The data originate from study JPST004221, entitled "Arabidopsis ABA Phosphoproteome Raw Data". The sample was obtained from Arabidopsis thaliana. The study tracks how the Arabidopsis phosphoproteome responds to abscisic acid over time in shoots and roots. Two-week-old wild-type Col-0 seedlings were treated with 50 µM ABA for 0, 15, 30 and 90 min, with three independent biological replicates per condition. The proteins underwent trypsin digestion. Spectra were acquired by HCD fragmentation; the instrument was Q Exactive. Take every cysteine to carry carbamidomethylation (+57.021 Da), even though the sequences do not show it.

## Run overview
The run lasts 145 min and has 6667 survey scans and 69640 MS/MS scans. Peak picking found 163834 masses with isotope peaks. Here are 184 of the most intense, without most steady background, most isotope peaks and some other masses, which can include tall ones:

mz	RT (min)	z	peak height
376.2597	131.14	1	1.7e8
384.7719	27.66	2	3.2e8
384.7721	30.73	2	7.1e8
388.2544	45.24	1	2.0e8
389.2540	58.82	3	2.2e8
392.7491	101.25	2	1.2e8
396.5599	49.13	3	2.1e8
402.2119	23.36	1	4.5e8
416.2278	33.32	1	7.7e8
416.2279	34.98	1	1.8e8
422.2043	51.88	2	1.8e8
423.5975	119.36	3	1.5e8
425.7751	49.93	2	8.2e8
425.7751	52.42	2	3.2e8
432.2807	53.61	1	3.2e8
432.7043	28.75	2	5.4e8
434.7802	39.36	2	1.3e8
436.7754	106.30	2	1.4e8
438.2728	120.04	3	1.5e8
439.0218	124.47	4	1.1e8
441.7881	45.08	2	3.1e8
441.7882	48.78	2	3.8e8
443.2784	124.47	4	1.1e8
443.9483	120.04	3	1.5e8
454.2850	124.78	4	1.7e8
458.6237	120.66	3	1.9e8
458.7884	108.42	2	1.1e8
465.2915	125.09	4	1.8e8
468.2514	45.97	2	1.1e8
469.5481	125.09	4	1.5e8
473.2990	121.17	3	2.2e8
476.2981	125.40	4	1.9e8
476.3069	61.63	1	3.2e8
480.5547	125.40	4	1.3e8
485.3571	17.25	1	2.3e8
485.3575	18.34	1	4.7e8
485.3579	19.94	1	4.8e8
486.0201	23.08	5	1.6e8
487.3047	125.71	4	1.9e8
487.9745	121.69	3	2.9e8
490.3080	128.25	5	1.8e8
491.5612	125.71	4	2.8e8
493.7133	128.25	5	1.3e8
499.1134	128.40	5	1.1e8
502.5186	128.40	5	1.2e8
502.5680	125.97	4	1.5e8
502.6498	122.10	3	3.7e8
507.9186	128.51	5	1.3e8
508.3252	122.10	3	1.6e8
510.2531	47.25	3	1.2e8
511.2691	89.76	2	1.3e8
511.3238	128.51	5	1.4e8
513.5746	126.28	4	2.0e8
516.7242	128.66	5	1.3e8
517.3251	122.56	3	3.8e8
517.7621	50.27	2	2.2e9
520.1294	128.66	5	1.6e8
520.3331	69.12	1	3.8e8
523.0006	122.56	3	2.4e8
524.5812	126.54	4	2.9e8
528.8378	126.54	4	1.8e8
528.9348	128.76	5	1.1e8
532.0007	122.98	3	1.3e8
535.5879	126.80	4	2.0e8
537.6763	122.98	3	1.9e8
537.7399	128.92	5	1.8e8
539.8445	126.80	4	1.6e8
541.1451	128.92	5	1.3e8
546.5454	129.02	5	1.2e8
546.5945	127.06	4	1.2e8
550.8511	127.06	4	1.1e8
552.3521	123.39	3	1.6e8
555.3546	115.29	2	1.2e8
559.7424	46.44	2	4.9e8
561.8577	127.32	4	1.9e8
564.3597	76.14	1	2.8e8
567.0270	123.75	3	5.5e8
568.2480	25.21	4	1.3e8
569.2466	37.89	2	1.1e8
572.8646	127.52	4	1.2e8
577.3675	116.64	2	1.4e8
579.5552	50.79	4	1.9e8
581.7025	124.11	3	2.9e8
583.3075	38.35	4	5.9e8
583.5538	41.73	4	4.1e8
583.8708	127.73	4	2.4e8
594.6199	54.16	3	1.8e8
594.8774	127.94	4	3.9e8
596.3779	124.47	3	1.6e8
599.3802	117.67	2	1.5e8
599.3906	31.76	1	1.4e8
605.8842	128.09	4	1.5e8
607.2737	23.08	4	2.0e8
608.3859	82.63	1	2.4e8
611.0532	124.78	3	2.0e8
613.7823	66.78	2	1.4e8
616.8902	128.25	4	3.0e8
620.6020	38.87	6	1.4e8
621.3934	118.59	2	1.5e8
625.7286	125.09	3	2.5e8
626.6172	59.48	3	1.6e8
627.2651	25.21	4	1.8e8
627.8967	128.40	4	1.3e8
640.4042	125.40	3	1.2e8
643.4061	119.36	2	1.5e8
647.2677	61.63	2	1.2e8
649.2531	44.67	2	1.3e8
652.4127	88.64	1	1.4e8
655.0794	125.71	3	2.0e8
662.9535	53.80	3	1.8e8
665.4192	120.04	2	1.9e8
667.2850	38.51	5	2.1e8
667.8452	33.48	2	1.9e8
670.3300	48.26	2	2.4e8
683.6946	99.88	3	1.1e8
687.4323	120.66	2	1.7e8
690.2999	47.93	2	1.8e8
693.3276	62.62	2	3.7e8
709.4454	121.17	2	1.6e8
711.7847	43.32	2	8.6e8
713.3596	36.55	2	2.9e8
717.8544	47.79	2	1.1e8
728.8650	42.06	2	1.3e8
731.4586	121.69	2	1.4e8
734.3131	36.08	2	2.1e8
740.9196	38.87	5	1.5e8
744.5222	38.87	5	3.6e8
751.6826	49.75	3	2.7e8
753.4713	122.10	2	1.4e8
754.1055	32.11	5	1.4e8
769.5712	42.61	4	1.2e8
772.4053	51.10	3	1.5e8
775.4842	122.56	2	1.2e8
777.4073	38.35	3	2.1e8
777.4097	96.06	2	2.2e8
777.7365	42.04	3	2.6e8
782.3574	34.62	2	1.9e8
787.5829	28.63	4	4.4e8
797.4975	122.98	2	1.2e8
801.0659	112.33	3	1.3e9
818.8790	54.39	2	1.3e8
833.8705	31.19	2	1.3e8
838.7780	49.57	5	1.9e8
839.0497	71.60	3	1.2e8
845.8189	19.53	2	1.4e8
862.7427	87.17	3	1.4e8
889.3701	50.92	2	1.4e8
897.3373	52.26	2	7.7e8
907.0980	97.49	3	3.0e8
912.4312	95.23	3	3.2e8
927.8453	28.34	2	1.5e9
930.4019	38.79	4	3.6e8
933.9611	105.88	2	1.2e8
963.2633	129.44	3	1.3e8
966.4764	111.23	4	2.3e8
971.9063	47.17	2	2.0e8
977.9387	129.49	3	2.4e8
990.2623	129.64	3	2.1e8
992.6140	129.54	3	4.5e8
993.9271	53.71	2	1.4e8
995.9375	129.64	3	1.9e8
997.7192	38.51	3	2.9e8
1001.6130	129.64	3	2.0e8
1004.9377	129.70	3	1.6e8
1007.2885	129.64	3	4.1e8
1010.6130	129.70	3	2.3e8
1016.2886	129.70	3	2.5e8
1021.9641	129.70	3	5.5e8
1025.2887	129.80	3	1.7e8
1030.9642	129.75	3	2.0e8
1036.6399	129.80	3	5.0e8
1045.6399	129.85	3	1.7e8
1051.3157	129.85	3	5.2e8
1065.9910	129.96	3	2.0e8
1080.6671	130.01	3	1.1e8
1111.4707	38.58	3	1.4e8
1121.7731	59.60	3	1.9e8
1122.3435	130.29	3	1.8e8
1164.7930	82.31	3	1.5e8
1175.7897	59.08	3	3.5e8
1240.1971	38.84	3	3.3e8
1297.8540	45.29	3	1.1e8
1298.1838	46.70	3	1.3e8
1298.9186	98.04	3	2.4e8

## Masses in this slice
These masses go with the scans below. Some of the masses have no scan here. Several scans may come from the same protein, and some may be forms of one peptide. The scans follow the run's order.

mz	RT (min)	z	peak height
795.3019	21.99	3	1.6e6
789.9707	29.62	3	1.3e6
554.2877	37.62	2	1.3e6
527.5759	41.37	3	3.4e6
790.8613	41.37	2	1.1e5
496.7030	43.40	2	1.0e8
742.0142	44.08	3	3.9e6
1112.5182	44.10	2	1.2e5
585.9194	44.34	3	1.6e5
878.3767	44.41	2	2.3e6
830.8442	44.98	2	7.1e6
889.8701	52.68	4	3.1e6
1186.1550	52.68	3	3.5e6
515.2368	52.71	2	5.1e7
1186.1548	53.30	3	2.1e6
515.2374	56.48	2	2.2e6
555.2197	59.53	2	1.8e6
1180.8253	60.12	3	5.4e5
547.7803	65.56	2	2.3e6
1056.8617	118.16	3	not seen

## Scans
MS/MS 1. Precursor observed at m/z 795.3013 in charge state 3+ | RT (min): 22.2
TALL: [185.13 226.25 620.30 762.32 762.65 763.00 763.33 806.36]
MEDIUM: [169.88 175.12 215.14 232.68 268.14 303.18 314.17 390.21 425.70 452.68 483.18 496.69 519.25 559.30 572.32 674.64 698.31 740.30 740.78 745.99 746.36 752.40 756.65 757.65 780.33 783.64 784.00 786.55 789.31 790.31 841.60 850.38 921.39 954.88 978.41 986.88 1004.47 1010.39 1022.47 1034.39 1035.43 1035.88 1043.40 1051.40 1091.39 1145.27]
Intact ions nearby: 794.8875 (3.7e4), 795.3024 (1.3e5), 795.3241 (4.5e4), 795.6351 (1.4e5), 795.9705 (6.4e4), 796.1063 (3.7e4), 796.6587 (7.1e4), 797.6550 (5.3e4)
Proposed sequence: ALESM(ox)M(ox)KDES(ph)DGGDGETESQR 80% or ALES(ph)M(ox)M(ox)KDESDGGDGETESQR 15%
Protein: Protein PLASTID MOVEMENT IMPAIRED 1 (PMI1, Q9C8E6)
Fragment assignments, assuming the first: 620.30 y5, 185.13 b2, 806.36 y7, 986.88 y18-H3PO4++, 978.41 y9, 314.17 b3, 1051.40 y19-H3PO4++, 1035.43 y10, 175.12 y1, 921.39 y8, 519.25 y4, 303.18 y2, 390.21 y3, 1091.39 y19-H2O++, 740.78 b14-H3PO4++, 452.68 y8-NH3++

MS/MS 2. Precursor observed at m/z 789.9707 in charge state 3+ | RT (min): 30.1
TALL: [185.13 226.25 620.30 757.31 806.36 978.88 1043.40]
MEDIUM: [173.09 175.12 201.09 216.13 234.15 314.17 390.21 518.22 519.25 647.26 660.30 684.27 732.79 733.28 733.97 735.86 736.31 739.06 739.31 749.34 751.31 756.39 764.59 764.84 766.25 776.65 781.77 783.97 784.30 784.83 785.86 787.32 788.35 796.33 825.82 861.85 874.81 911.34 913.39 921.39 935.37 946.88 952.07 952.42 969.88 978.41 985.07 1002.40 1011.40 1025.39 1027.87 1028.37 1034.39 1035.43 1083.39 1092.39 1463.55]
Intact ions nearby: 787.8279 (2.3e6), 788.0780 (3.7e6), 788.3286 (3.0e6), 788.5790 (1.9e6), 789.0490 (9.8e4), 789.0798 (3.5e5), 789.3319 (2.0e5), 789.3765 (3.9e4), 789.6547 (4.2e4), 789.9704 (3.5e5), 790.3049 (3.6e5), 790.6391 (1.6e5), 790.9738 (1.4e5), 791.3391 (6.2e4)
Proposed sequence: ALESM(ox)MKDES(ph)DGGDGETESQR 90% or ALESMM(ox)KDES(ph)DGGDGETESQR 10%
Protein: Protein PLASTID MOVEMENT IMPAIRED 1 (PMI1, Q9C8E6)
Fragment assignments, assuming the first: 185.13 b2, 620.30 y5, 806.36 y7, 757.31 precursor-H3PO4+++, 1043.40 y19-H3PO4++, 978.88 y18-H3PO4++, 1035.43 y10, 390.21 y3, 921.39 y8, 978.41 y9, 519.25 y4, 1028.37 y18++ M+1, 784.30 precursor-H2O+++ M+1, 825.82 b16-H3PO4++, 1092.39 y19++, 749.34 y6, 175.12 y1, 1083.39 y19-H2O++, 861.85 y16-H3PO4++, 1027.87 y18++, 733.28 b14-H3PO4++ M+1, 1463.55 y14-H3PO4, 935.37 y17-H3PO4++, 314.17 b3, 783.97 precursor-H2O+++, 796.33 y15-H3PO4++, 518.22 y10++, 732.79 b14-H3PO4++, 781.77 b14++, 874.81 b16++, 788.35 y7-H2O

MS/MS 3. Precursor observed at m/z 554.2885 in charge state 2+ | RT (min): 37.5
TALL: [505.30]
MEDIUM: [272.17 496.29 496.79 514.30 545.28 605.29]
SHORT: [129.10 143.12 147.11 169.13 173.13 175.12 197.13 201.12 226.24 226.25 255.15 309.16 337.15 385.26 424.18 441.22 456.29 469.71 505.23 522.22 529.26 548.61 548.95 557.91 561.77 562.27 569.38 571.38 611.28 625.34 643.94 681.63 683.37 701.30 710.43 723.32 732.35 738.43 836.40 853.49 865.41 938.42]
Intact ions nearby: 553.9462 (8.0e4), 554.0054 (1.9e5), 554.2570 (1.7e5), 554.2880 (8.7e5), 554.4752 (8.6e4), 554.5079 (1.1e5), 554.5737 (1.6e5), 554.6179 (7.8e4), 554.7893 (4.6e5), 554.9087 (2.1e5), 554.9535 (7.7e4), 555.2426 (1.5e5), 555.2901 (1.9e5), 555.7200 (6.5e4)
Proposed sequence: RTNS(ph)LALPR 75% or RT(ph)NSLALPR 25%
Protein: Protein PLASTID MOVEMENT IMPAIRED 1 (PMI1, Q9C8E6)
Fragment assignments, assuming the first: 505.30 precursor-H3PO4++, 272.17 y2, 545.28 precursor-H2O++, 836.40 b7, 255.15 y2-NH3, 569.38 y5, 441.22 b4-H3PO4, 738.43 b7-H3PO4, 175.12 y1, 385.26 y3, 723.32 b6, 853.49 y8-H3PO4, 456.29 y4, 625.34 b6-H3PO4

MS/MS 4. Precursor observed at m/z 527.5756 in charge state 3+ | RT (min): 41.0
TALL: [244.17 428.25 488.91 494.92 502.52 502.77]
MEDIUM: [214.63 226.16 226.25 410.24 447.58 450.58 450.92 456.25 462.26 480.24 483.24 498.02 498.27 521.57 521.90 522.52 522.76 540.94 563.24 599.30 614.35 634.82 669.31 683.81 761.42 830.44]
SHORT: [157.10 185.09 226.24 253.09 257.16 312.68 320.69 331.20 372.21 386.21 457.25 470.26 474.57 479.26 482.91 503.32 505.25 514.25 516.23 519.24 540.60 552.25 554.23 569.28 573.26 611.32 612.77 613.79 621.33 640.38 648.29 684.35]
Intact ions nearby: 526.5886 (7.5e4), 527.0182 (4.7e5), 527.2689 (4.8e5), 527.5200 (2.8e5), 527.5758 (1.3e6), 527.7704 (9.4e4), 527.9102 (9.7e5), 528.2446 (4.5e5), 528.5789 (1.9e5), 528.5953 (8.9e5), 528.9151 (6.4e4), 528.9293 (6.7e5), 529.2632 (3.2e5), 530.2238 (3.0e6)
Proposed sequence: KQS(ph)KTS(ph)FSVPSPK 75% or KQS(ph)KT(ph)SFSVPSPK 15% or KQSKT(ph)S(ph)FSVPSPK 5%
Protein: Protein PLASTID MOVEMENT IMPAIRED 1 (PMI1, Q9C8E6)
Fragment assignments, assuming the first: 494.92 precursor-H3PO4+++, 428.25 y4, 244.17 y2, 521.90 precursor-NH3+++, 521.57 precursor-H2O+++, 614.35 y6, 226.16 y2-H2O, 761.42 y7, 410.24 y4-H2O, 214.63 y4++, 830.44 y8-H3PO4, 331.20 y3, 257.16 b2, 613.79 y11-H3PO4++, 157.10 y3-H2O++, 552.25 b4

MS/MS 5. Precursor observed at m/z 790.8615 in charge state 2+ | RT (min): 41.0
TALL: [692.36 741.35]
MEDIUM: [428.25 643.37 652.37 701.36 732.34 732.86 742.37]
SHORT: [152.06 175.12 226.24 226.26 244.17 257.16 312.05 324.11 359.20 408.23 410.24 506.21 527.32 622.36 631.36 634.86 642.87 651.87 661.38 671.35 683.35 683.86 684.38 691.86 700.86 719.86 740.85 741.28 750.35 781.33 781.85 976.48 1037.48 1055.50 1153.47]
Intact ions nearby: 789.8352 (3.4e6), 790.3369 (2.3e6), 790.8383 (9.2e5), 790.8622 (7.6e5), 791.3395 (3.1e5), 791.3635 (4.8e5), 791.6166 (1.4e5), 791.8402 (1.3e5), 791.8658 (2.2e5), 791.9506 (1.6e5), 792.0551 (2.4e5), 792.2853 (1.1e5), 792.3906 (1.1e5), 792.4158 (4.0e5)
Proposed sequence: KQS(ph)KTSFS(ph)VPSPK 25% or KQSKT(ph)SFS(ph)VPSPK 15% or KQS(ph)KTS(ph)FSVPSPK 15% or KQSKTS(ph)FS(ph)VPSPK 15%
Protein: Protein PLASTID MOVEMENT IMPAIRED 1 (PMI1, Q9C8E6), if the peptide is right
Fragment assignments, assuming the first: 428.25 y4, 244.17 y2, 781.85 precursor-H2O++, 1055.50 b9-H3PO4, 410.24 y4-H2O, 1153.47 b9, 257.16 b2, 527.32 y5

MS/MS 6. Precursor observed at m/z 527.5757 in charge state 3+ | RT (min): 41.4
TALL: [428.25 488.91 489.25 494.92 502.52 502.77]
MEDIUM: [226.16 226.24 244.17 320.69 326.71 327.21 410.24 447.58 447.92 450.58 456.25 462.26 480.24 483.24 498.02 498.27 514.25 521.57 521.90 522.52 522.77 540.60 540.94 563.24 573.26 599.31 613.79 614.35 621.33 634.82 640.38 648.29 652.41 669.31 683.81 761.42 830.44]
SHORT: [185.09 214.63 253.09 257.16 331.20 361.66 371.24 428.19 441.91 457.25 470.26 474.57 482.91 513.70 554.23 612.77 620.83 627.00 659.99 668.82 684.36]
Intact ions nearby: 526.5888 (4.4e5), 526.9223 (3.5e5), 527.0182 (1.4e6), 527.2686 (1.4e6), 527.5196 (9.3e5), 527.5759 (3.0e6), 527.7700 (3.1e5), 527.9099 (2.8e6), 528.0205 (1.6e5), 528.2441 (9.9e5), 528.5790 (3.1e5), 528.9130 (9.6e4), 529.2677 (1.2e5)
Proposed sequence: KQS(ph)KTS(ph)FSVPSPK 65% or KQSKT(ph)S(ph)FSVPSPK 20% or KQS(ph)KT(ph)SFSVPSPK 10%
Protein: Protein PLASTID MOVEMENT IMPAIRED 1 (PMI1, Q9C8E6)
Fragment assignments, assuming the first: 494.92 precursor-H3PO4+++, 428.25 y4, 244.17 y2, 521.90 precursor-NH3+++, 614.35 y6, 521.57 precursor-H2O+++, 410.24 y4-H2O, 226.16 y2-H2O, 830.44 y8-H3PO4, 761.42 y7, 613.79 y11-H3PO4++, 257.16 b2, 214.63 y4++, 331.20 y3, 668.82 b12-H3PO4++, 361.66 b6-H3PO4++

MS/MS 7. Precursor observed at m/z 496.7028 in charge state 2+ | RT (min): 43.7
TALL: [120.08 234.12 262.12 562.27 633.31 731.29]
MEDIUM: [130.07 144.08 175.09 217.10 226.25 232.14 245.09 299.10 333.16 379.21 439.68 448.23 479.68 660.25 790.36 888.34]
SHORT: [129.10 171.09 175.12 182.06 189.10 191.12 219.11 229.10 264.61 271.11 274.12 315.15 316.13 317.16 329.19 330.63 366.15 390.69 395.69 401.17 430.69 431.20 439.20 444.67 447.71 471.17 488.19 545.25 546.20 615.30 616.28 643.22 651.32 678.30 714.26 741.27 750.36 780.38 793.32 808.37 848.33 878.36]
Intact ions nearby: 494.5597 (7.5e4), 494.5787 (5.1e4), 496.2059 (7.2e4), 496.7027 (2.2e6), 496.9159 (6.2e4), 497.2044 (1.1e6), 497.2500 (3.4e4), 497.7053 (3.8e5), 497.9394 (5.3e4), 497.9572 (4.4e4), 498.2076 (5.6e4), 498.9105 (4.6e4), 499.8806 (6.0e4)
Proposed sequence: NFANS(ph)FGR 99%
Protein: Protein PLASTID MOVEMENT IMPAIRED 1 (PMI1, Q9C8E6)
Fragment assignments: 234.12 a2, 633.31 y6-H3PO4, 731.29 y6, 562.27 y5-H3PO4, 120.08 immonium F, 262.12 b2, 660.25 y5, 333.16 b3, 439.68 y7++, 379.21 y3, 232.14 y2, 448.23 y4-H3PO4, 245.09 b2-NH3, 546.20 y4, 316.13 b3-NH3, 175.12 y1, 780.38 y7-H3PO4, 219.11 internal-FA, 366.15 y6++, 191.12 internal-FA-CO, 390.69 y7-H3PO4++, 643.22 y5-NH3, 488.19 precursor-NH3++, 447.71 precursor-H3PO4++, 315.15 b3-H2O, 878.36 y7, 714.26 y6-NH3, 330.63 y5++, 317.16 y6-H3PO4++

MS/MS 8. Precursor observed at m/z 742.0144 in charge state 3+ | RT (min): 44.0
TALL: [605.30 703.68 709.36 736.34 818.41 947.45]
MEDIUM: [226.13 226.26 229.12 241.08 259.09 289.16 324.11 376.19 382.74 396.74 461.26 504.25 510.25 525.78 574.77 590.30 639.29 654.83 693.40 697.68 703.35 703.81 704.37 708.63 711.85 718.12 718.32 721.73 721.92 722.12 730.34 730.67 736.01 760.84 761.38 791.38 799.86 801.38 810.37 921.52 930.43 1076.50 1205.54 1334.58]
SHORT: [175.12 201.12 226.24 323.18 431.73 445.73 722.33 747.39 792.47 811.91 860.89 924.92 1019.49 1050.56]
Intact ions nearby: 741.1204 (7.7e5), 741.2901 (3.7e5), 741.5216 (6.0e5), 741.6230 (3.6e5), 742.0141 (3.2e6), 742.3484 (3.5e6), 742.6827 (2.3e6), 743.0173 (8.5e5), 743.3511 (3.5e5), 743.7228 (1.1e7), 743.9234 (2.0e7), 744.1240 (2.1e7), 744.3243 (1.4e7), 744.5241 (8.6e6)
Proposed sequence: S(ph)RPKLEVEEEENVTQSNR 99%
Protein: Protein PLASTID MOVEMENT IMPAIRED 1 (PMI1, Q9C8E6)
Fragment assignments: 605.30 y5, 709.36 precursor-H3PO4+++, 736.34 precursor-NH3+++, 818.41 y7, 947.45 y8, 704.37 y6, 711.85 b12-H3PO4++, 1076.50 y9, 504.25 y4, 376.19 y3, 810.37 b13++, 654.83 b11-H3PO4++, 760.84 b12++, 590.30 b10-H3PO4++, 1205.54 y10, 703.81 b11++, 736.01 precursor-H2O+++, 639.29 b10++, 761.38 b13-H3PO4++, 525.78 b9-H3PO4++, 574.77 b9++, 1334.58 y11, 324.11 b2, 396.74 b7-H3PO4++, 921.52 b8-H3PO4, 259.09 internal-EE, 461.26 b8-H3PO4++, 693.40 b6-H3PO4, 510.25 b8++, 226.13 b2-H3PO4, 791.38 b6, 930.43 y8-NH3, 289.16 y2, 229.12 internal-EV, 241.08 internal-EE-H2O, 801.38 y7-NH3, 792.47 b7-H3PO4, 175.12 y1, 924.92 b15++, 323.18 b3-H3PO4, 1050.56 b9-H3PO4, 1019.49 b8, 445.73 b7++, 201.12 internal-VT, 860.89 b14++, 811.91 b14-H3PO4++

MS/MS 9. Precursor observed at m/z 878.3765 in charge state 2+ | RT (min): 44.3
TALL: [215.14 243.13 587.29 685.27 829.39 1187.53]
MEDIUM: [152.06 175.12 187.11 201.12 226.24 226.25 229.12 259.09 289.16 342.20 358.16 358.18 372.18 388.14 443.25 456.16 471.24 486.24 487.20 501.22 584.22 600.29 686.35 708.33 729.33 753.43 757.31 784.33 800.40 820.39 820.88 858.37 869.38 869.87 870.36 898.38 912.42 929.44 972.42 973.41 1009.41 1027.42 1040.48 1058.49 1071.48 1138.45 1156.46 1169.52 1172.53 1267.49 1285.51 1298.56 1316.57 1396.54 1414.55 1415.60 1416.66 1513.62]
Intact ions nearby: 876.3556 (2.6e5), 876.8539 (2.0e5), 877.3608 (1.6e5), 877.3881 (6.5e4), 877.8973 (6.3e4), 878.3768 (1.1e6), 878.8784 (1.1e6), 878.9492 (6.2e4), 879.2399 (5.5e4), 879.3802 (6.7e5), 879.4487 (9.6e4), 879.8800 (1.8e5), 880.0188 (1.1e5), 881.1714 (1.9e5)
Proposed sequence: LEVEEEENVTQS(ph)NR 99%
Protein: Protein PLASTID MOVEMENT IMPAIRED 1 (PMI1, Q9C8E6)
Fragment assignments: 243.13 b2, 685.27 y5, 587.29 y5-H3PO4, 829.39 precursor-H3PO4++, 215.14 a2, 1187.53 y10-H3PO4, 898.38 y7, 1071.48 b9, 929.44 y8-H3PO4, 342.20 b3, 1316.57 y11-H3PO4, 456.16 y3, 1058.49 y9-H3PO4, 800.40 y7-H3PO4, 486.24 y4-H3PO4, 229.12 internal-EV, 1285.51 y10, 1156.46 y9, 1027.42 y8, 869.87 precursor-NH3++, 1414.55 y11, 471.24 b4, 289.16 y2, 784.33 y6, 757.31 y12++, 358.18 y3-H3PO4, 358.16 internal-EVE, 729.33 b6, 686.35 y6-H3PO4, 858.37 b7, 175.12 y1, 259.09 internal-EE, 600.29 b5, 1513.62 y12, 972.42 b8, 201.12 internal-VT, 584.22 y4, 1396.54 y11-H2O, 1009.41 y8-H2O, 487.20 internal-EVEE, 1138.45 y9-H2O, 1267.49 y10-H2O, 443.25 a4, 388.14 internal-EEE, 1172.53 b10

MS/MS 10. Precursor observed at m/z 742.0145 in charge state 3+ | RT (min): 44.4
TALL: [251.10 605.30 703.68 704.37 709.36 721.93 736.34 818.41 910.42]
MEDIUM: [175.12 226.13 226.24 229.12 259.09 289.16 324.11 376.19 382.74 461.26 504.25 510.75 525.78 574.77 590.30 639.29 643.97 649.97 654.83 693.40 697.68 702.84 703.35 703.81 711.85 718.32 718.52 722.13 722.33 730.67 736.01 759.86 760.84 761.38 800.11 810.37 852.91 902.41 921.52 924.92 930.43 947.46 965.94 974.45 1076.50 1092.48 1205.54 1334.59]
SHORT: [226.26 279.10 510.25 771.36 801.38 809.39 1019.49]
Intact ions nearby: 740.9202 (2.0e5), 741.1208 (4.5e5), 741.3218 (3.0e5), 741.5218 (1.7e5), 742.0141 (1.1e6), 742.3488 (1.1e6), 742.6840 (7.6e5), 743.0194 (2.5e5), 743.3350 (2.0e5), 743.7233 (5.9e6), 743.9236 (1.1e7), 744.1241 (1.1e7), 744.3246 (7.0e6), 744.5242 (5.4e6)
Same precursor as scan 8 and at about the same time. The peaks in common include scan 8's y4, y5, y6, y7, y8, y9, y10 and y11.
Proposed sequence: S(ph)RPKLEVEEEENVTQSNR 99%
Protein: Protein PLASTID MOVEMENT IMPAIRED 1 (PMI1, Q9C8E6)
Fragment assignments: 605.30 y5, 709.36 precursor-H3PO4+++, 736.34 precursor-NH3+++, 818.41 y7, 704.37 y6, 947.46 y8, 376.19 y3, 711.85 b12-H3PO4++, 504.25 y4, 1076.50 y9, 736.01 precursor-H2O+++, 810.37 b13++, 760.84 b12++, 654.83 b11-H3PO4++, 703.81 b11++, 761.38 b13-H3PO4++, 590.30 b10-H3PO4++, 525.78 b9-H3PO4++, 1205.54 y10, 639.29 b10++, 259.09 internal-EE, 574.77 b9++, 1334.59 y11, 930.43 y8-NH3, 693.40 b6-H3PO4, 175.12 y1, 921.52 b8-H3PO4, 229.12 internal-EV, 324.11 b2, 289.16 y2, 510.75 b8++ M+1, 461.26 b8-H3PO4++, 924.92 b15++, 226.13 b2-H3PO4, 510.25 b8++, 1019.49 b8, 801.38 y7-NH3

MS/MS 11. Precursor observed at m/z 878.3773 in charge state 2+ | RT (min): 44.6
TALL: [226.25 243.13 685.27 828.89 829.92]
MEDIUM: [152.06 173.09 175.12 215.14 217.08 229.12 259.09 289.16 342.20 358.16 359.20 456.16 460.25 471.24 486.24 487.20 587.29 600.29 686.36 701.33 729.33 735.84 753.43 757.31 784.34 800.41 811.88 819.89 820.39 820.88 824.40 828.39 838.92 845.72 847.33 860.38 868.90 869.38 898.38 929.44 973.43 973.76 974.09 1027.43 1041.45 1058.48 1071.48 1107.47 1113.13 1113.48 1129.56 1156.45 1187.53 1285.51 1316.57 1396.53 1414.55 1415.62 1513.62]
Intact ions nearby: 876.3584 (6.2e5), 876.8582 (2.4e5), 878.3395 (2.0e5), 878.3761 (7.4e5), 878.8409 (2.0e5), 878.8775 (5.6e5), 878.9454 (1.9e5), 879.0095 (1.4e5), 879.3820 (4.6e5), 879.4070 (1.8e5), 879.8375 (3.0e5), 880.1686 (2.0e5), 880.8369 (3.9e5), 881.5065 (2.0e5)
Same precursor as scan 9 and at about the same time. The peaks in common include scan 9's y6, y7, y8, y9, y10, y11, y12 and y12++.
Proposed sequence: LEVEEEENVTQS(ph)NR 99%
Protein: Protein PLASTID MOVEMENT IMPAIRED 1 (PMI1, Q9C8E6)
Fragment assignments: 243.13 b2, 685.27 y5, 587.29 y5-H3PO4, 215.14 a2, 1058.48 y9-H3PO4, 175.12 y1, 1316.57 y11-H3PO4, 898.38 y7, 1187.53 y10-H3PO4, 1071.48 b9, 929.44 y8-H3PO4, 456.16 y3, 1156.45 y9, 1414.55 y11, 342.20 b3, 471.24 b4, 1285.51 y10, 289.16 y2, 229.12 internal-EV, 486.24 y4-H3PO4, 358.16 internal-EVE, 686.36 y6-H3PO4, 729.33 b6, 784.34 y6, 600.29 b5, 1027.43 y8, 757.31 y12++, 701.33 a6, 487.20 internal-EVEE, 1396.53 y11-H2O, 259.09 internal-EE, 1513.62 y12

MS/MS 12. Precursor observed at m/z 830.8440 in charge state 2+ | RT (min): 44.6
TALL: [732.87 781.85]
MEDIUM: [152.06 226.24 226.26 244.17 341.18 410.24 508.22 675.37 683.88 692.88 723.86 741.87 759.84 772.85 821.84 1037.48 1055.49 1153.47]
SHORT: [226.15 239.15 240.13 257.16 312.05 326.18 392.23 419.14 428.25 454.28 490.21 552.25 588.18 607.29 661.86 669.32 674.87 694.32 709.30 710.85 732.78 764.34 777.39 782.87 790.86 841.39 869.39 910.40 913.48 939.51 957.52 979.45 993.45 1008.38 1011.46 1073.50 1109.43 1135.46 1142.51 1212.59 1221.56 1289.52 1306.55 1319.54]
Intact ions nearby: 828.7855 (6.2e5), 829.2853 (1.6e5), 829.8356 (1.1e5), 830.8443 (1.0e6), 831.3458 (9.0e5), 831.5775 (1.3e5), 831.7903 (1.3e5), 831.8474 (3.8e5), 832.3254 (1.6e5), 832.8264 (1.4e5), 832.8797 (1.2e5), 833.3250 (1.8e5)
Proposed sequence: KQS(ph)KTS(ph)FSVPS(ph)PK 95%
Protein: Protein PLASTID MOVEMENT IMPAIRED 1 (PMI1, Q9C8E6)
Fragment assignments: 781.85 precursor-H3PO4++, 508.22 y4, 410.24 y4-H3PO4, 244.17 y2, 1153.47 b9, 1055.49 b9-H3PO4, 821.84 precursor-H2O++, 257.16 b2, 1135.46 b9-H2O, 552.25 b4, 239.15 b2-H2O, 1319.54 b11-H3PO4, 607.29 y5, 694.32 y6, 240.13 b2-NH3, 454.28 b4-H3PO4, 1011.46 y9-H3PO4, 841.39 y7, 326.18 b3-H3PO4, 490.21 y4-H2O, 869.39 b7-H3PO4, 1008.38 y8, 226.15 y2-H2O, 1109.43 y9, 1306.55 y11-H3PO4, 910.40 y8-H3PO4

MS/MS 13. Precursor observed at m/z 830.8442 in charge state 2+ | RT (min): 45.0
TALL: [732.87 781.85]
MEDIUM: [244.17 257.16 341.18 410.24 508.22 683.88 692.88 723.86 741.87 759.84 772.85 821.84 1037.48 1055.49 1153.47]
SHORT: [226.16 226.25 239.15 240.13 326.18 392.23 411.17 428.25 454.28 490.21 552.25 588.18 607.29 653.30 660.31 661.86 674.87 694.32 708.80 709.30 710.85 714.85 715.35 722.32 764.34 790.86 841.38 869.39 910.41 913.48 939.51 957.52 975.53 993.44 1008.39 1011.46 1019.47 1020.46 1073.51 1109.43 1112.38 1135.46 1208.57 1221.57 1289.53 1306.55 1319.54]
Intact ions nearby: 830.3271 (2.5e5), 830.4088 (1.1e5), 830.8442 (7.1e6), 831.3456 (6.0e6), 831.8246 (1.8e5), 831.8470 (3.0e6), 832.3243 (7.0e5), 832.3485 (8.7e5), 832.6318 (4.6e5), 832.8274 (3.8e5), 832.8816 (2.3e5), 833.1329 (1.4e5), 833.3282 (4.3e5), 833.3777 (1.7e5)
Same precursor as scan 12 and at about the same time. Recurring here: scan 12's b9, y2, y4, y5, y6, y7, y8 and y9.
Proposed sequence: KQS(ph)KTS(ph)FSVPS(ph)PK 98%
Protein: Protein PLASTID MOVEMENT IMPAIRED 1 (PMI1, Q9C8E6)
Fragment assignments: 781.85 precursor-H3PO4++, 508.22 y4, 410.24 y4-H3PO4, 244.17 y2, 1153.47 b9, 821.84 precursor-H2O++, 1055.49 b9-H3PO4, 257.16 b2, 1135.46 b9-H2O, 552.25 b4, 694.32 y6, 1319.54 b11-H3PO4, 607.29 y5, 1011.46 y9-H3PO4, 239.15 b2-H2O, 326.18 b3-H3PO4, 226.16 y2-H2O, 240.13 b2-NH3, 869.39 b7-H3PO4, 454.28 b4-H3PO4, 841.38 y7, 1109.43 y9, 1306.55 y11-H3PO4, 490.21 y4-H2O, 1008.39 y8, 722.32 b6-H3PO4, 910.41 y8-H3PO4, 411.17 y3, 708.80 b12-H3PO4++, 653.30 b5

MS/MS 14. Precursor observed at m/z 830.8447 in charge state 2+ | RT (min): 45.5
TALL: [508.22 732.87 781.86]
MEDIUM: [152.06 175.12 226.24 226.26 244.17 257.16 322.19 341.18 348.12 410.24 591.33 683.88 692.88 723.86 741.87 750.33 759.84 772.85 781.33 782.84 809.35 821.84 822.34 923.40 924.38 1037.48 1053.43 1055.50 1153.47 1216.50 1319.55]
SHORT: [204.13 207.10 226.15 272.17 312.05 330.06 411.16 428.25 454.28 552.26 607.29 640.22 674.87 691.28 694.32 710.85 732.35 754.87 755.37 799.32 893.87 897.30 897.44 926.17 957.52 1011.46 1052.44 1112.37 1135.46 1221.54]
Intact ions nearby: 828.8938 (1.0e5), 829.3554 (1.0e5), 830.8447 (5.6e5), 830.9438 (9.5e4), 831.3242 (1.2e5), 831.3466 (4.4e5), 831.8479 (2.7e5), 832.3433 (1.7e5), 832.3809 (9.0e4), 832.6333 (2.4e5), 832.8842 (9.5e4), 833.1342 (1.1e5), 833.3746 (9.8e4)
Same precursor as scan 13 and at about the same time. A modification may sit on another residue here, which would move the fragments between the two sites. Shared peaks include that scan's b2, b4, b9, y2, y3, y4, y5 and y6.
Proposed sequence: KQS(ph)KT(ph)SFSVPS(ph)PK 50% or KQS(ph)KTS(ph)FSVPS(ph)PK 45%
Protein: Protein PLASTID MOVEMENT IMPAIRED 1 (PMI1, Q9C8E6)
Fragment assignments, assuming the first: 781.86 precursor-H3PO4++, 508.22 y4, 410.24 y4-H3PO4, 244.17 y2, 1153.47 b9, 822.34 precursor-NH3++, 1055.50 b9-H3PO4, 821.84 precursor-H2O++, 257.16 b2, 1319.55 b11-H3PO4, 226.15 y2-H2O, 552.26 b4, 607.29 y5, 1135.46 b9-H2O, 694.32 y6, 411.16 y3, 1011.46 y9-H3PO4, 454.28 b4-H3PO4

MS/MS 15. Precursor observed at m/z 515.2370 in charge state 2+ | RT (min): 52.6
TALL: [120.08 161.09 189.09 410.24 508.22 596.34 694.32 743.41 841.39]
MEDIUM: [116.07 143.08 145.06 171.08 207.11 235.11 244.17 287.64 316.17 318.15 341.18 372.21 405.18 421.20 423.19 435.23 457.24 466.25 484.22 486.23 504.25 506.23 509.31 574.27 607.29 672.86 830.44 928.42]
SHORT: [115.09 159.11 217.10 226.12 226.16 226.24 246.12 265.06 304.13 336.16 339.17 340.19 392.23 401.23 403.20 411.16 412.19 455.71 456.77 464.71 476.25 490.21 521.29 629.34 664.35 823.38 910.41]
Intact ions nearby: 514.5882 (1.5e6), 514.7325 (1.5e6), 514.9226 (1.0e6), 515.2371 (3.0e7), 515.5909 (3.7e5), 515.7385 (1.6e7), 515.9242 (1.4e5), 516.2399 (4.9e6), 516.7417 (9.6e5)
Against scan 12, this peptide measures about 631.21 Da lighter. Shared peaks include scan 12's y2, y4, y5, y6 and y7.
Proposed sequence: TSFSVPS(ph)PK 99%
Protein: Protein PLASTID MOVEMENT IMPAIRED 1 (PMI1, Q9C8E6)
Fragment assignments: 120.08 immonium F, 841.39 y7, 189.09 b2, 161.09 a2, 410.24 y4-H3PO4, 694.32 y6, 508.22 y4, 743.41 y7-H3PO4, 596.34 y6-H3PO4, 318.15 b3-H2O, 607.29 y5, 421.20 y7++, 207.11 internal-SF-CO, 928.42 y8, 244.17 y2, 235.11 internal-SF, 405.18 b4-H2O, 506.23 precursor-H2O++, 171.08 b2-H2O, 504.25 b5-H2O, 830.44 y8-H3PO4, 509.31 y5-H3PO4, 423.19 b4, 466.25 precursor-H3PO4++, 372.21 y7-H3PO4++, 336.16 b3, 823.38 y7-H2O, 910.41 y8-H2O, 217.10 internal-SF-H2O, 411.16 y3, 412.19 y7-H2O++, 455.71 y8-H2O++, 464.71 y8++, 265.06 internal-PS(ph), 226.16 y2-H2O, 490.21 y4-H2O

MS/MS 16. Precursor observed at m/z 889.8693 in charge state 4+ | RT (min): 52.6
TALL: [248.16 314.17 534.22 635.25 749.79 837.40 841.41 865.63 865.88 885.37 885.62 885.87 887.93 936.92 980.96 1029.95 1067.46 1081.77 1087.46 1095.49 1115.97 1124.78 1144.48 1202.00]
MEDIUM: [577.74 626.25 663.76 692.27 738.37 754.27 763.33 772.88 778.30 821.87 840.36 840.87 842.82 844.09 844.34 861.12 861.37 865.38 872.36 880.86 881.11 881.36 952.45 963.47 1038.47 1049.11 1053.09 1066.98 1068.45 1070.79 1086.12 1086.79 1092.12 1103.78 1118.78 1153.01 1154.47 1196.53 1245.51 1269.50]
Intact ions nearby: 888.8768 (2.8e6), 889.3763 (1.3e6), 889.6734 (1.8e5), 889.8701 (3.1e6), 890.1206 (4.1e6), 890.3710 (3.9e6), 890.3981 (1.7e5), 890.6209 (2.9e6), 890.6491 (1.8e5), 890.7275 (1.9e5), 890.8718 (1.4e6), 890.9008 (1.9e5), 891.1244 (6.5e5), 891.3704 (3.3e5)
Proposed sequence: ALESM(ox)M(ox)KDESDGGDGETES(ph)QRLDEEEQTVTK 95%
Protein: Protein PLASTID MOVEMENT IMPAIRED 1 (PMI1, Q9C8E6)
Fragment assignments: 885.62 precursor-NH3++++, 885.87 precursor-NH3++++ M+1, 1029.95 y17++, 1144.48 y20++, 936.92 y15++, 887.93 y15-H3PO4++, 635.25 b11++, 980.96 y17-H3PO4++, 885.37 precursor-H2O++++, 1124.78 y29+++, 1095.49 y20-H3PO4++, 749.79 b14++, 1087.46 y18++, 1115.97 y19++, 1081.77 y28+++, 248.16 y2, 534.22 b9++, 1202.00 y21++, 314.17 b3, 865.88 precursor-H3PO4++++ M+2, 837.40 y14-H3PO4++, 865.63 precursor-H3PO4++++ M+1, 577.74 b10++, 1245.51 y22++, 865.38 precursor-H3PO4++++, 1066.98 y19-H3PO4++, 842.82 b16++, 738.37 y12++, 1038.47 y18-H3PO4++, 1153.01 y21-H3PO4++, 663.76 b12++, 1269.50 b11, 1154.47 b10, 1196.53 y22-H3PO4++, 963.47 y8, 763.33 y20+++, 626.25 b11-H2O++, 821.87 y13++, 692.27 b13++, 772.88 y13-H3PO4++, 778.30 b15++, 952.45 y16-H3PO4++

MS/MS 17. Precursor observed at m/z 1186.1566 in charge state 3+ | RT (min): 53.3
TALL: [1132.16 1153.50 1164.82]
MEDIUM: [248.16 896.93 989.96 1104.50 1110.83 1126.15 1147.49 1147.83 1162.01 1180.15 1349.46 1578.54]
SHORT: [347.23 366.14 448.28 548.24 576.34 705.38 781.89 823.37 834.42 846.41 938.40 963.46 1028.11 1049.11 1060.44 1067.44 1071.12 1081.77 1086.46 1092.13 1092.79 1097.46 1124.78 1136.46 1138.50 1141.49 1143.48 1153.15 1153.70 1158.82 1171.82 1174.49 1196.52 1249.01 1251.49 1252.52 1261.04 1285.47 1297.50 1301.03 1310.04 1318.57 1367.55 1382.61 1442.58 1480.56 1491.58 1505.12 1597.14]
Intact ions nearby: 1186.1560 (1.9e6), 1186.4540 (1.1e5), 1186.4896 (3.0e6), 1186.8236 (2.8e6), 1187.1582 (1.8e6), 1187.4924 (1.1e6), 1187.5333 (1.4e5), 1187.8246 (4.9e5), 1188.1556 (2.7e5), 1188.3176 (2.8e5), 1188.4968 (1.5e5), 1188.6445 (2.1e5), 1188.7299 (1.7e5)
The same neutral mass as scan 16, at another charge. A modification may sit on another residue here, which would move the fragments between the two sites. Recurring here: that scan's y2, y8, y28+++ and y29+++.
Proposed sequence: ALESM(ox)M(ox)KDES(ph)DGGDGETESQRLDEEEQTVTK 99%
Protein: Protein PLASTID MOVEMENT IMPAIRED 1 (PMI1, Q9C8E6)
Fragment assignments: 1153.50 precursor-H3PO4+++, 1164.82 precursor-CH4SO+++, 989.96 y17++, 1104.50 y20++, 248.16 y2, 1180.15 precursor-H2O+++, 1349.46 b11, 1578.54 b14, 896.93 y15++, 1162.01 y21++, 938.40 b8, 448.28 y4, 781.89 y13++, 963.46 y8, 347.23 y3, 1261.04 y23-H3PO4++, 1081.77 y28+++, 1251.49 b11-H3PO4, 1318.57 y24-H3PO4++, 705.38 y6, 1136.46 b10-H3PO4, 1067.44 b9, 1124.78 y29+++, 1297.50 b23++, 846.41 y14++, 576.34 y5, 1367.55 y24++, 1480.56 b14-H3PO4, 1196.52 y22-H3PO4++, 823.37 b7, 1310.04 y23++, 1382.61 y25-H3PO4++, 1285.47 b11-CH4SO, 1505.12 y26++, 834.42 y7, 1301.03 y23-H2O++, 548.24 b5

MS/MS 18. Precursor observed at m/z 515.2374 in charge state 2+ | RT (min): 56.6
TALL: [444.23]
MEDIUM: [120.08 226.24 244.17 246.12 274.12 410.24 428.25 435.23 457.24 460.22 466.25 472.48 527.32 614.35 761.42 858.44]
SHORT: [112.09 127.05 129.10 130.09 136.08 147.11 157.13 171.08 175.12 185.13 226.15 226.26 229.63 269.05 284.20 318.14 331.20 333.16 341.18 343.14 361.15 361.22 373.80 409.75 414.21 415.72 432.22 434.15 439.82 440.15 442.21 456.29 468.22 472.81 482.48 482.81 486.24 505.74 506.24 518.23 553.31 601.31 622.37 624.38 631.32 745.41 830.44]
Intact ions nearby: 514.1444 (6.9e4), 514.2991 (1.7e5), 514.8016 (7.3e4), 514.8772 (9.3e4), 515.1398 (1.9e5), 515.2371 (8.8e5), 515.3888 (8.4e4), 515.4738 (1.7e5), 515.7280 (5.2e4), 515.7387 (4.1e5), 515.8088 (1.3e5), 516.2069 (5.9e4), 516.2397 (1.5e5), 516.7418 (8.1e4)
Proposed sequence: TS(ph)FSVPSPK 95%
Protein: Protein PLASTID MOVEMENT IMPAIRED 1 (PMI1, Q9C8E6)
Fragment assignments: 428.25 y4, 614.35 y6, 466.25 precursor-H3PO4++, 244.17 y2, 761.42 y7, 120.08 immonium F, 410.24 y4-H2O, 527.32 y5, 269.05 b2, 129.10 y1-H2O, 830.44 y8-H3PO4, 147.11 y1, 171.08 b2-H3PO4, 331.20 y3, 415.72 y8-H3PO4++, 318.14 b3-H3PO4, 226.15 y2-H2O, 130.09 y1-NH3

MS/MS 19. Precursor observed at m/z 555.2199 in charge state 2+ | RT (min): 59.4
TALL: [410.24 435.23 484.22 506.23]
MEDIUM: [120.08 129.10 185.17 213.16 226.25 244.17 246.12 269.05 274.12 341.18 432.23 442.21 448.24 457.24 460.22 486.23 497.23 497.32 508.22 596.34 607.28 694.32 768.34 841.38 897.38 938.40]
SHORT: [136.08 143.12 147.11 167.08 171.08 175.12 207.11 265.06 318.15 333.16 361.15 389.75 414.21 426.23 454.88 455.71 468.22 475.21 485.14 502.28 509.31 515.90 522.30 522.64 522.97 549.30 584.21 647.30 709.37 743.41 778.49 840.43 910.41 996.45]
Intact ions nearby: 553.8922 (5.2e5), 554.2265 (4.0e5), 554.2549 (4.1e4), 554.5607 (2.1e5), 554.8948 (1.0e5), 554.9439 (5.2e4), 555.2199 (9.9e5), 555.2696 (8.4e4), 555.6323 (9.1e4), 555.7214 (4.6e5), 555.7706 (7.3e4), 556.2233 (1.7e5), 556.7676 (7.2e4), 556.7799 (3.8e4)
Relative to scan 18, the neutral mass is about 79.97 Da heavier. The peaks in common include that scan's b2, y1 and y2. Moved by the same mass: that scan's y4 to 508.22, y5 to 607.28, y6 to 694.32, y7 to 841.38.
Proposed sequence: TS(ph)FSVPS(ph)PK 95%
Protein: Protein PLASTID MOVEMENT IMPAIRED 1 (PMI1, Q9C8E6)
Fragment assignments: 506.23 precursor-H3PO4++, 410.24 y4-H3PO4, 508.22 y4, 694.32 y6, 244.17 y2, 120.08 immonium F, 596.34 y6-H3PO4, 607.28 y5, 269.05 b2, 841.38 y7, 129.10 y1-H2O, 910.41 y8-H3PO4, 171.08 b2-H3PO4, 318.15 b3-H3PO4, 147.11 y1, 509.31 y5-H3PO4, 743.41 y7-H3PO4, 485.14 b4-H2O, 455.71 y8-H3PO4++, 584.21 b5-H2O

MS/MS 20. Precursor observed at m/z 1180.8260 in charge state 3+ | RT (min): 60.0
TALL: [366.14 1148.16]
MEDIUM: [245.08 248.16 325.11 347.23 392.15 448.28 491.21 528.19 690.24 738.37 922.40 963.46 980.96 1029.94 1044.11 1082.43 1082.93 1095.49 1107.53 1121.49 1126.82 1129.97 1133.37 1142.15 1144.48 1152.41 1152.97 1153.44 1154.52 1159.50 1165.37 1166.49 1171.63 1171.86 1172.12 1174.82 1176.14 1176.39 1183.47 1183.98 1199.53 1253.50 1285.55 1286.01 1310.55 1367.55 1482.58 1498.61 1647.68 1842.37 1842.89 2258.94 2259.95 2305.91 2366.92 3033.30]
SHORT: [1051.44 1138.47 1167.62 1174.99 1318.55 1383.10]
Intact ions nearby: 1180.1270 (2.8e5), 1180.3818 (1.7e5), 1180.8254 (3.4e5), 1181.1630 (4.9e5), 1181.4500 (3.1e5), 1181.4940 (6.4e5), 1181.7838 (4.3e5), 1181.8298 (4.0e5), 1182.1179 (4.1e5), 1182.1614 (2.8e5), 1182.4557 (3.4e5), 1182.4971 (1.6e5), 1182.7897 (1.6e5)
Proposed sequence: ALESMM(ox)KDESDGGDGETES(ph)QRLDEEEQTVTK 45% or ALESM(ox)MKDESDGGDGET(ph)ESQRLDEEEQTVTK 25% or ALESMM(ox)KDESDGGDGET(ph)ESQRLDEEEQTVTK 15%
Protein: Protein PLASTID MOVEMENT IMPAIRED 1 (PMI1, Q9C8E6)
Fragment assignments, assuming the first: 1148.16 precursor-H3PO4+++, 248.16 y2, 1174.82 precursor-H2O+++, 1029.94 y17++, 1144.48 y20++, 1253.50 b11, 738.37 y12++, 980.96 y17-H3PO4++, 1482.58 b14, 1095.49 y20-H3PO4++, 448.28 y4, 963.46 y8, 1367.55 b13, 922.40 b8, 347.23 y3, 1051.44 b9, 1318.55 y24-H3PO4++, 1138.47 b10

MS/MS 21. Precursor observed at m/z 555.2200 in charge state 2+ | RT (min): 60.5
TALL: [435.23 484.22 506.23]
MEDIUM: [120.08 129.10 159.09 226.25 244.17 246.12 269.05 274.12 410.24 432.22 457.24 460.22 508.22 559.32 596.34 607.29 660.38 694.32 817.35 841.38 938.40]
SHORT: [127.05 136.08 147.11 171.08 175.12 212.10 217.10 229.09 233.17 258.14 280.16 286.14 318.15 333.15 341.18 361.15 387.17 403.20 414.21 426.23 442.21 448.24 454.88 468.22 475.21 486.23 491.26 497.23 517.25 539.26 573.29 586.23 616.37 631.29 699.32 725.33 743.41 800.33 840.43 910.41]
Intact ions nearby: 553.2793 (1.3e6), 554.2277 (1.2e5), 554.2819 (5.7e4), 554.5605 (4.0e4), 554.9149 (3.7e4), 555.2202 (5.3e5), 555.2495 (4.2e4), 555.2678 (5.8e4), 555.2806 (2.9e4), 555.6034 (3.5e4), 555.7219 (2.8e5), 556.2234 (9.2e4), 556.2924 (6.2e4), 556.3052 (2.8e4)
Same precursor as scan 19. The peaks in common include that scan's b2, y1, y2, y4, y5, y6 and y7.
Proposed sequence: TS(ph)FSVPS(ph)PK 70% or T(ph)SFSVPS(ph)PK 25%
Protein: Protein PLASTID MOVEMENT IMPAIRED 1 (PMI1, Q9C8E6)
Fragment assignments, assuming the first: 506.23 precursor-H3PO4++, 508.22 y4, 410.24 y4-H3PO4, 120.08 immonium F, 694.32 y6, 244.17 y2, 129.10 y1-H2O, 596.34 y6-H3PO4, 607.29 y5, 269.05 b2, 841.38 y7, 147.11 y1, 171.08 b2-H3PO4, 318.15 b3-H3PO4, 910.41 y8-H3PO4, 743.41 y7-H3PO4

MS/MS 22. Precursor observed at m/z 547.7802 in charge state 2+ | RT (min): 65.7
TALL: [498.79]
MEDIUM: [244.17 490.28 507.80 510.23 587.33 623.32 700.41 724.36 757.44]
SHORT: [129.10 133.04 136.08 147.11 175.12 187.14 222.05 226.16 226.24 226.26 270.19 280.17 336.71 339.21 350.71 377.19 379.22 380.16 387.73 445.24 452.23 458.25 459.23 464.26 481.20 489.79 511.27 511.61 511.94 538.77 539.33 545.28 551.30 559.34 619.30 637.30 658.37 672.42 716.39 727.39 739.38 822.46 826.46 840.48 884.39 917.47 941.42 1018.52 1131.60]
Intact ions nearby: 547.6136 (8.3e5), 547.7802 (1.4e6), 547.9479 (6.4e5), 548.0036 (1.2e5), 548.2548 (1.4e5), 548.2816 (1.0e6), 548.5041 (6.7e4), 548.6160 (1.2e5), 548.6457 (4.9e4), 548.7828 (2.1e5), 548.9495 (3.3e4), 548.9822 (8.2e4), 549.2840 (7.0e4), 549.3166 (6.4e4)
Proposed sequence: RLS(ph)LSPWR 99%
Protein: Protein PLASTID MOVEMENT IMPAIRED 1 (PMI1, Q9C8E6)
Fragment assignments: 498.79 precursor-H3PO4++, 175.12 y1, 658.37 y5, 458.25 y3, 339.21 b3-H3PO4, 539.33 b5-H3PO4, 538.77 precursor-H2O++, 481.20 internal-LS(ph)LS, 822.46 b7-H3PO4, 270.19 b2, 727.39 y6-H3PO4, 840.48 y7-H3PO4, 545.28 y4, 619.30 b5-H2O, 637.30 b5

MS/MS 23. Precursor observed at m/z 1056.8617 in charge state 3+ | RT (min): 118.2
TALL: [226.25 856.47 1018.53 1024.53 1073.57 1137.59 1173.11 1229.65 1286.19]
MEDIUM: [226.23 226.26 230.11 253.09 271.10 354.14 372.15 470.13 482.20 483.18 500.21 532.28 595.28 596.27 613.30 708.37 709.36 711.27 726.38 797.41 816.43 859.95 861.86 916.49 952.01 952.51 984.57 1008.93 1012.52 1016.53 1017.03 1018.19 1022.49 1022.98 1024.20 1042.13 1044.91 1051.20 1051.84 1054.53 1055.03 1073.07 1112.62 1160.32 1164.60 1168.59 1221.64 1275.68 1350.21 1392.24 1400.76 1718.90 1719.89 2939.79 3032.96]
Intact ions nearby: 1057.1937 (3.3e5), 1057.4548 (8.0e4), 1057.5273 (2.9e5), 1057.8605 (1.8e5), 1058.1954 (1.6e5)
Proposed sequence: S(ph)SNTQLLAELEALSENLYQKPQVSVGNR 55% or SS(ph)NTQLLAELEALSENLYQKPQVSVGNR 40%
Protein: Protein PLASTID MOVEMENT IMPAIRED 1 (PMI1, Q9C8E6)
Fragment assignments, assuming the first: 1173.11 y21++, 1024.53 precursor-H3PO4+++ M+1, 1229.65 y22++, 856.47 y8, 1286.19 y23++, 1073.57 y19++ M+1, 1137.59 y20++, 1024.20 precursor-H3PO4+++, 1017.03 y18++ M+1, 613.30 b6-H3PO4, 271.10 b3-H3PO4, 1073.07 y19++, 500.21 b5-H3PO4, 1400.76 y25++, 859.95 y15++, 952.51 y17++ M+1, 1350.21 y24++, 1016.53 y18++, 726.38 b7-H3PO4, 952.01 y17++, 1112.62 y10, 1051.20 precursor-NH3+++, 372.15 b4-H3PO4, 532.28 y5, 1168.59 b11-H3PO4, 470.13 b4, 1275.68 y11, 1164.60 y21-NH3++, 984.57 y9, 1392.24 y25-NH3++, 230.11 internal-TQ, 711.27 b6, 1719.89 y15 M+1, 797.41 b8-H3PO4, 916.49 y16++, 1718.90 y15, 816.43 y14++

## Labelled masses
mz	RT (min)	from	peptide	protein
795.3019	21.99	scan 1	ALESM(ox)M(ox)KDES(ph)DGGDGETESQR (site uncertain)	PMI1
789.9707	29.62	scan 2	ALESM(ox)MKDES(ph)DGGDGETESQR (site uncertain)	PMI1
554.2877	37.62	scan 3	RTNS(ph)LALPR (site uncertain)	PMI1
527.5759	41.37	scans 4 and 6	KQS(ph)KTS(ph)FSVPSPK (site uncertain)	PMI1
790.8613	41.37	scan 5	KQS(ph)KTSFS(ph)VPSPK (only a guess)	PMI1, if the peptide is right
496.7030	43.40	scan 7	NFANS(ph)FGR	PMI1
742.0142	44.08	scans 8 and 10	S(ph)RPKLEVEEEENVTQSNR	PMI1
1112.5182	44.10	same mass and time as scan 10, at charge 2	S(ph)RPKLEVEEEENVTQSNR	PMI1
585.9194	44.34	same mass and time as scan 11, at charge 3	LEVEEEENVTQS(ph)NR	PMI1
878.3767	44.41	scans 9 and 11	LEVEEEENVTQS(ph)NR	PMI1
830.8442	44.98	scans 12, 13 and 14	KQS(ph)KTS(ph)FSVPS(ph)PK	PMI1
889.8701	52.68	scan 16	ALESM(ox)M(ox)KDESDGGDGETES(ph)QRLDEEEQTVTK	PMI1
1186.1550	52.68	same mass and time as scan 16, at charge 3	ALESM(ox)M(ox)KDESDGGDGETES(ph)QRLDEEEQTVTK	PMI1
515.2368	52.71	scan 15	TSFSVPS(ph)PK	PMI1
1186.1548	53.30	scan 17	ALESM(ox)M(ox)KDES(ph)DGGDGETESQRLDEEEQTVTK	PMI1
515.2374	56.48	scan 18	TS(ph)FSVPSPK	PMI1
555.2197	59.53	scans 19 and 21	TS(ph)FSVPS(ph)PK	PMI1
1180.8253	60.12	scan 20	ALESMM(ox)KDESDGGDGETES(ph)QRLDEEEQTVTK (site uncertain)	PMI1
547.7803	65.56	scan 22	RLS(ph)LSPWR	PMI1
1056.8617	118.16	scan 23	S(ph)SNTQLLAELEALSENLYQKPQVSVGNR (site uncertain)	PMI1

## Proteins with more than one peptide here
- Scans 1, 2, 3, 4, 6, 7, 8, 9, 10, 11, 12, 13, 14, 15, 16, 17, 18, 19, 20, 21, 22 and 23: 10 peptides of Protein PLASTID MOVEMENT IMPAIRED 1 (PMI1, Q9C8E6). These scans cover residues 10-46, 76-101, 310-330 and 446-476 of its 843 residues. Scan 5 may belong here too.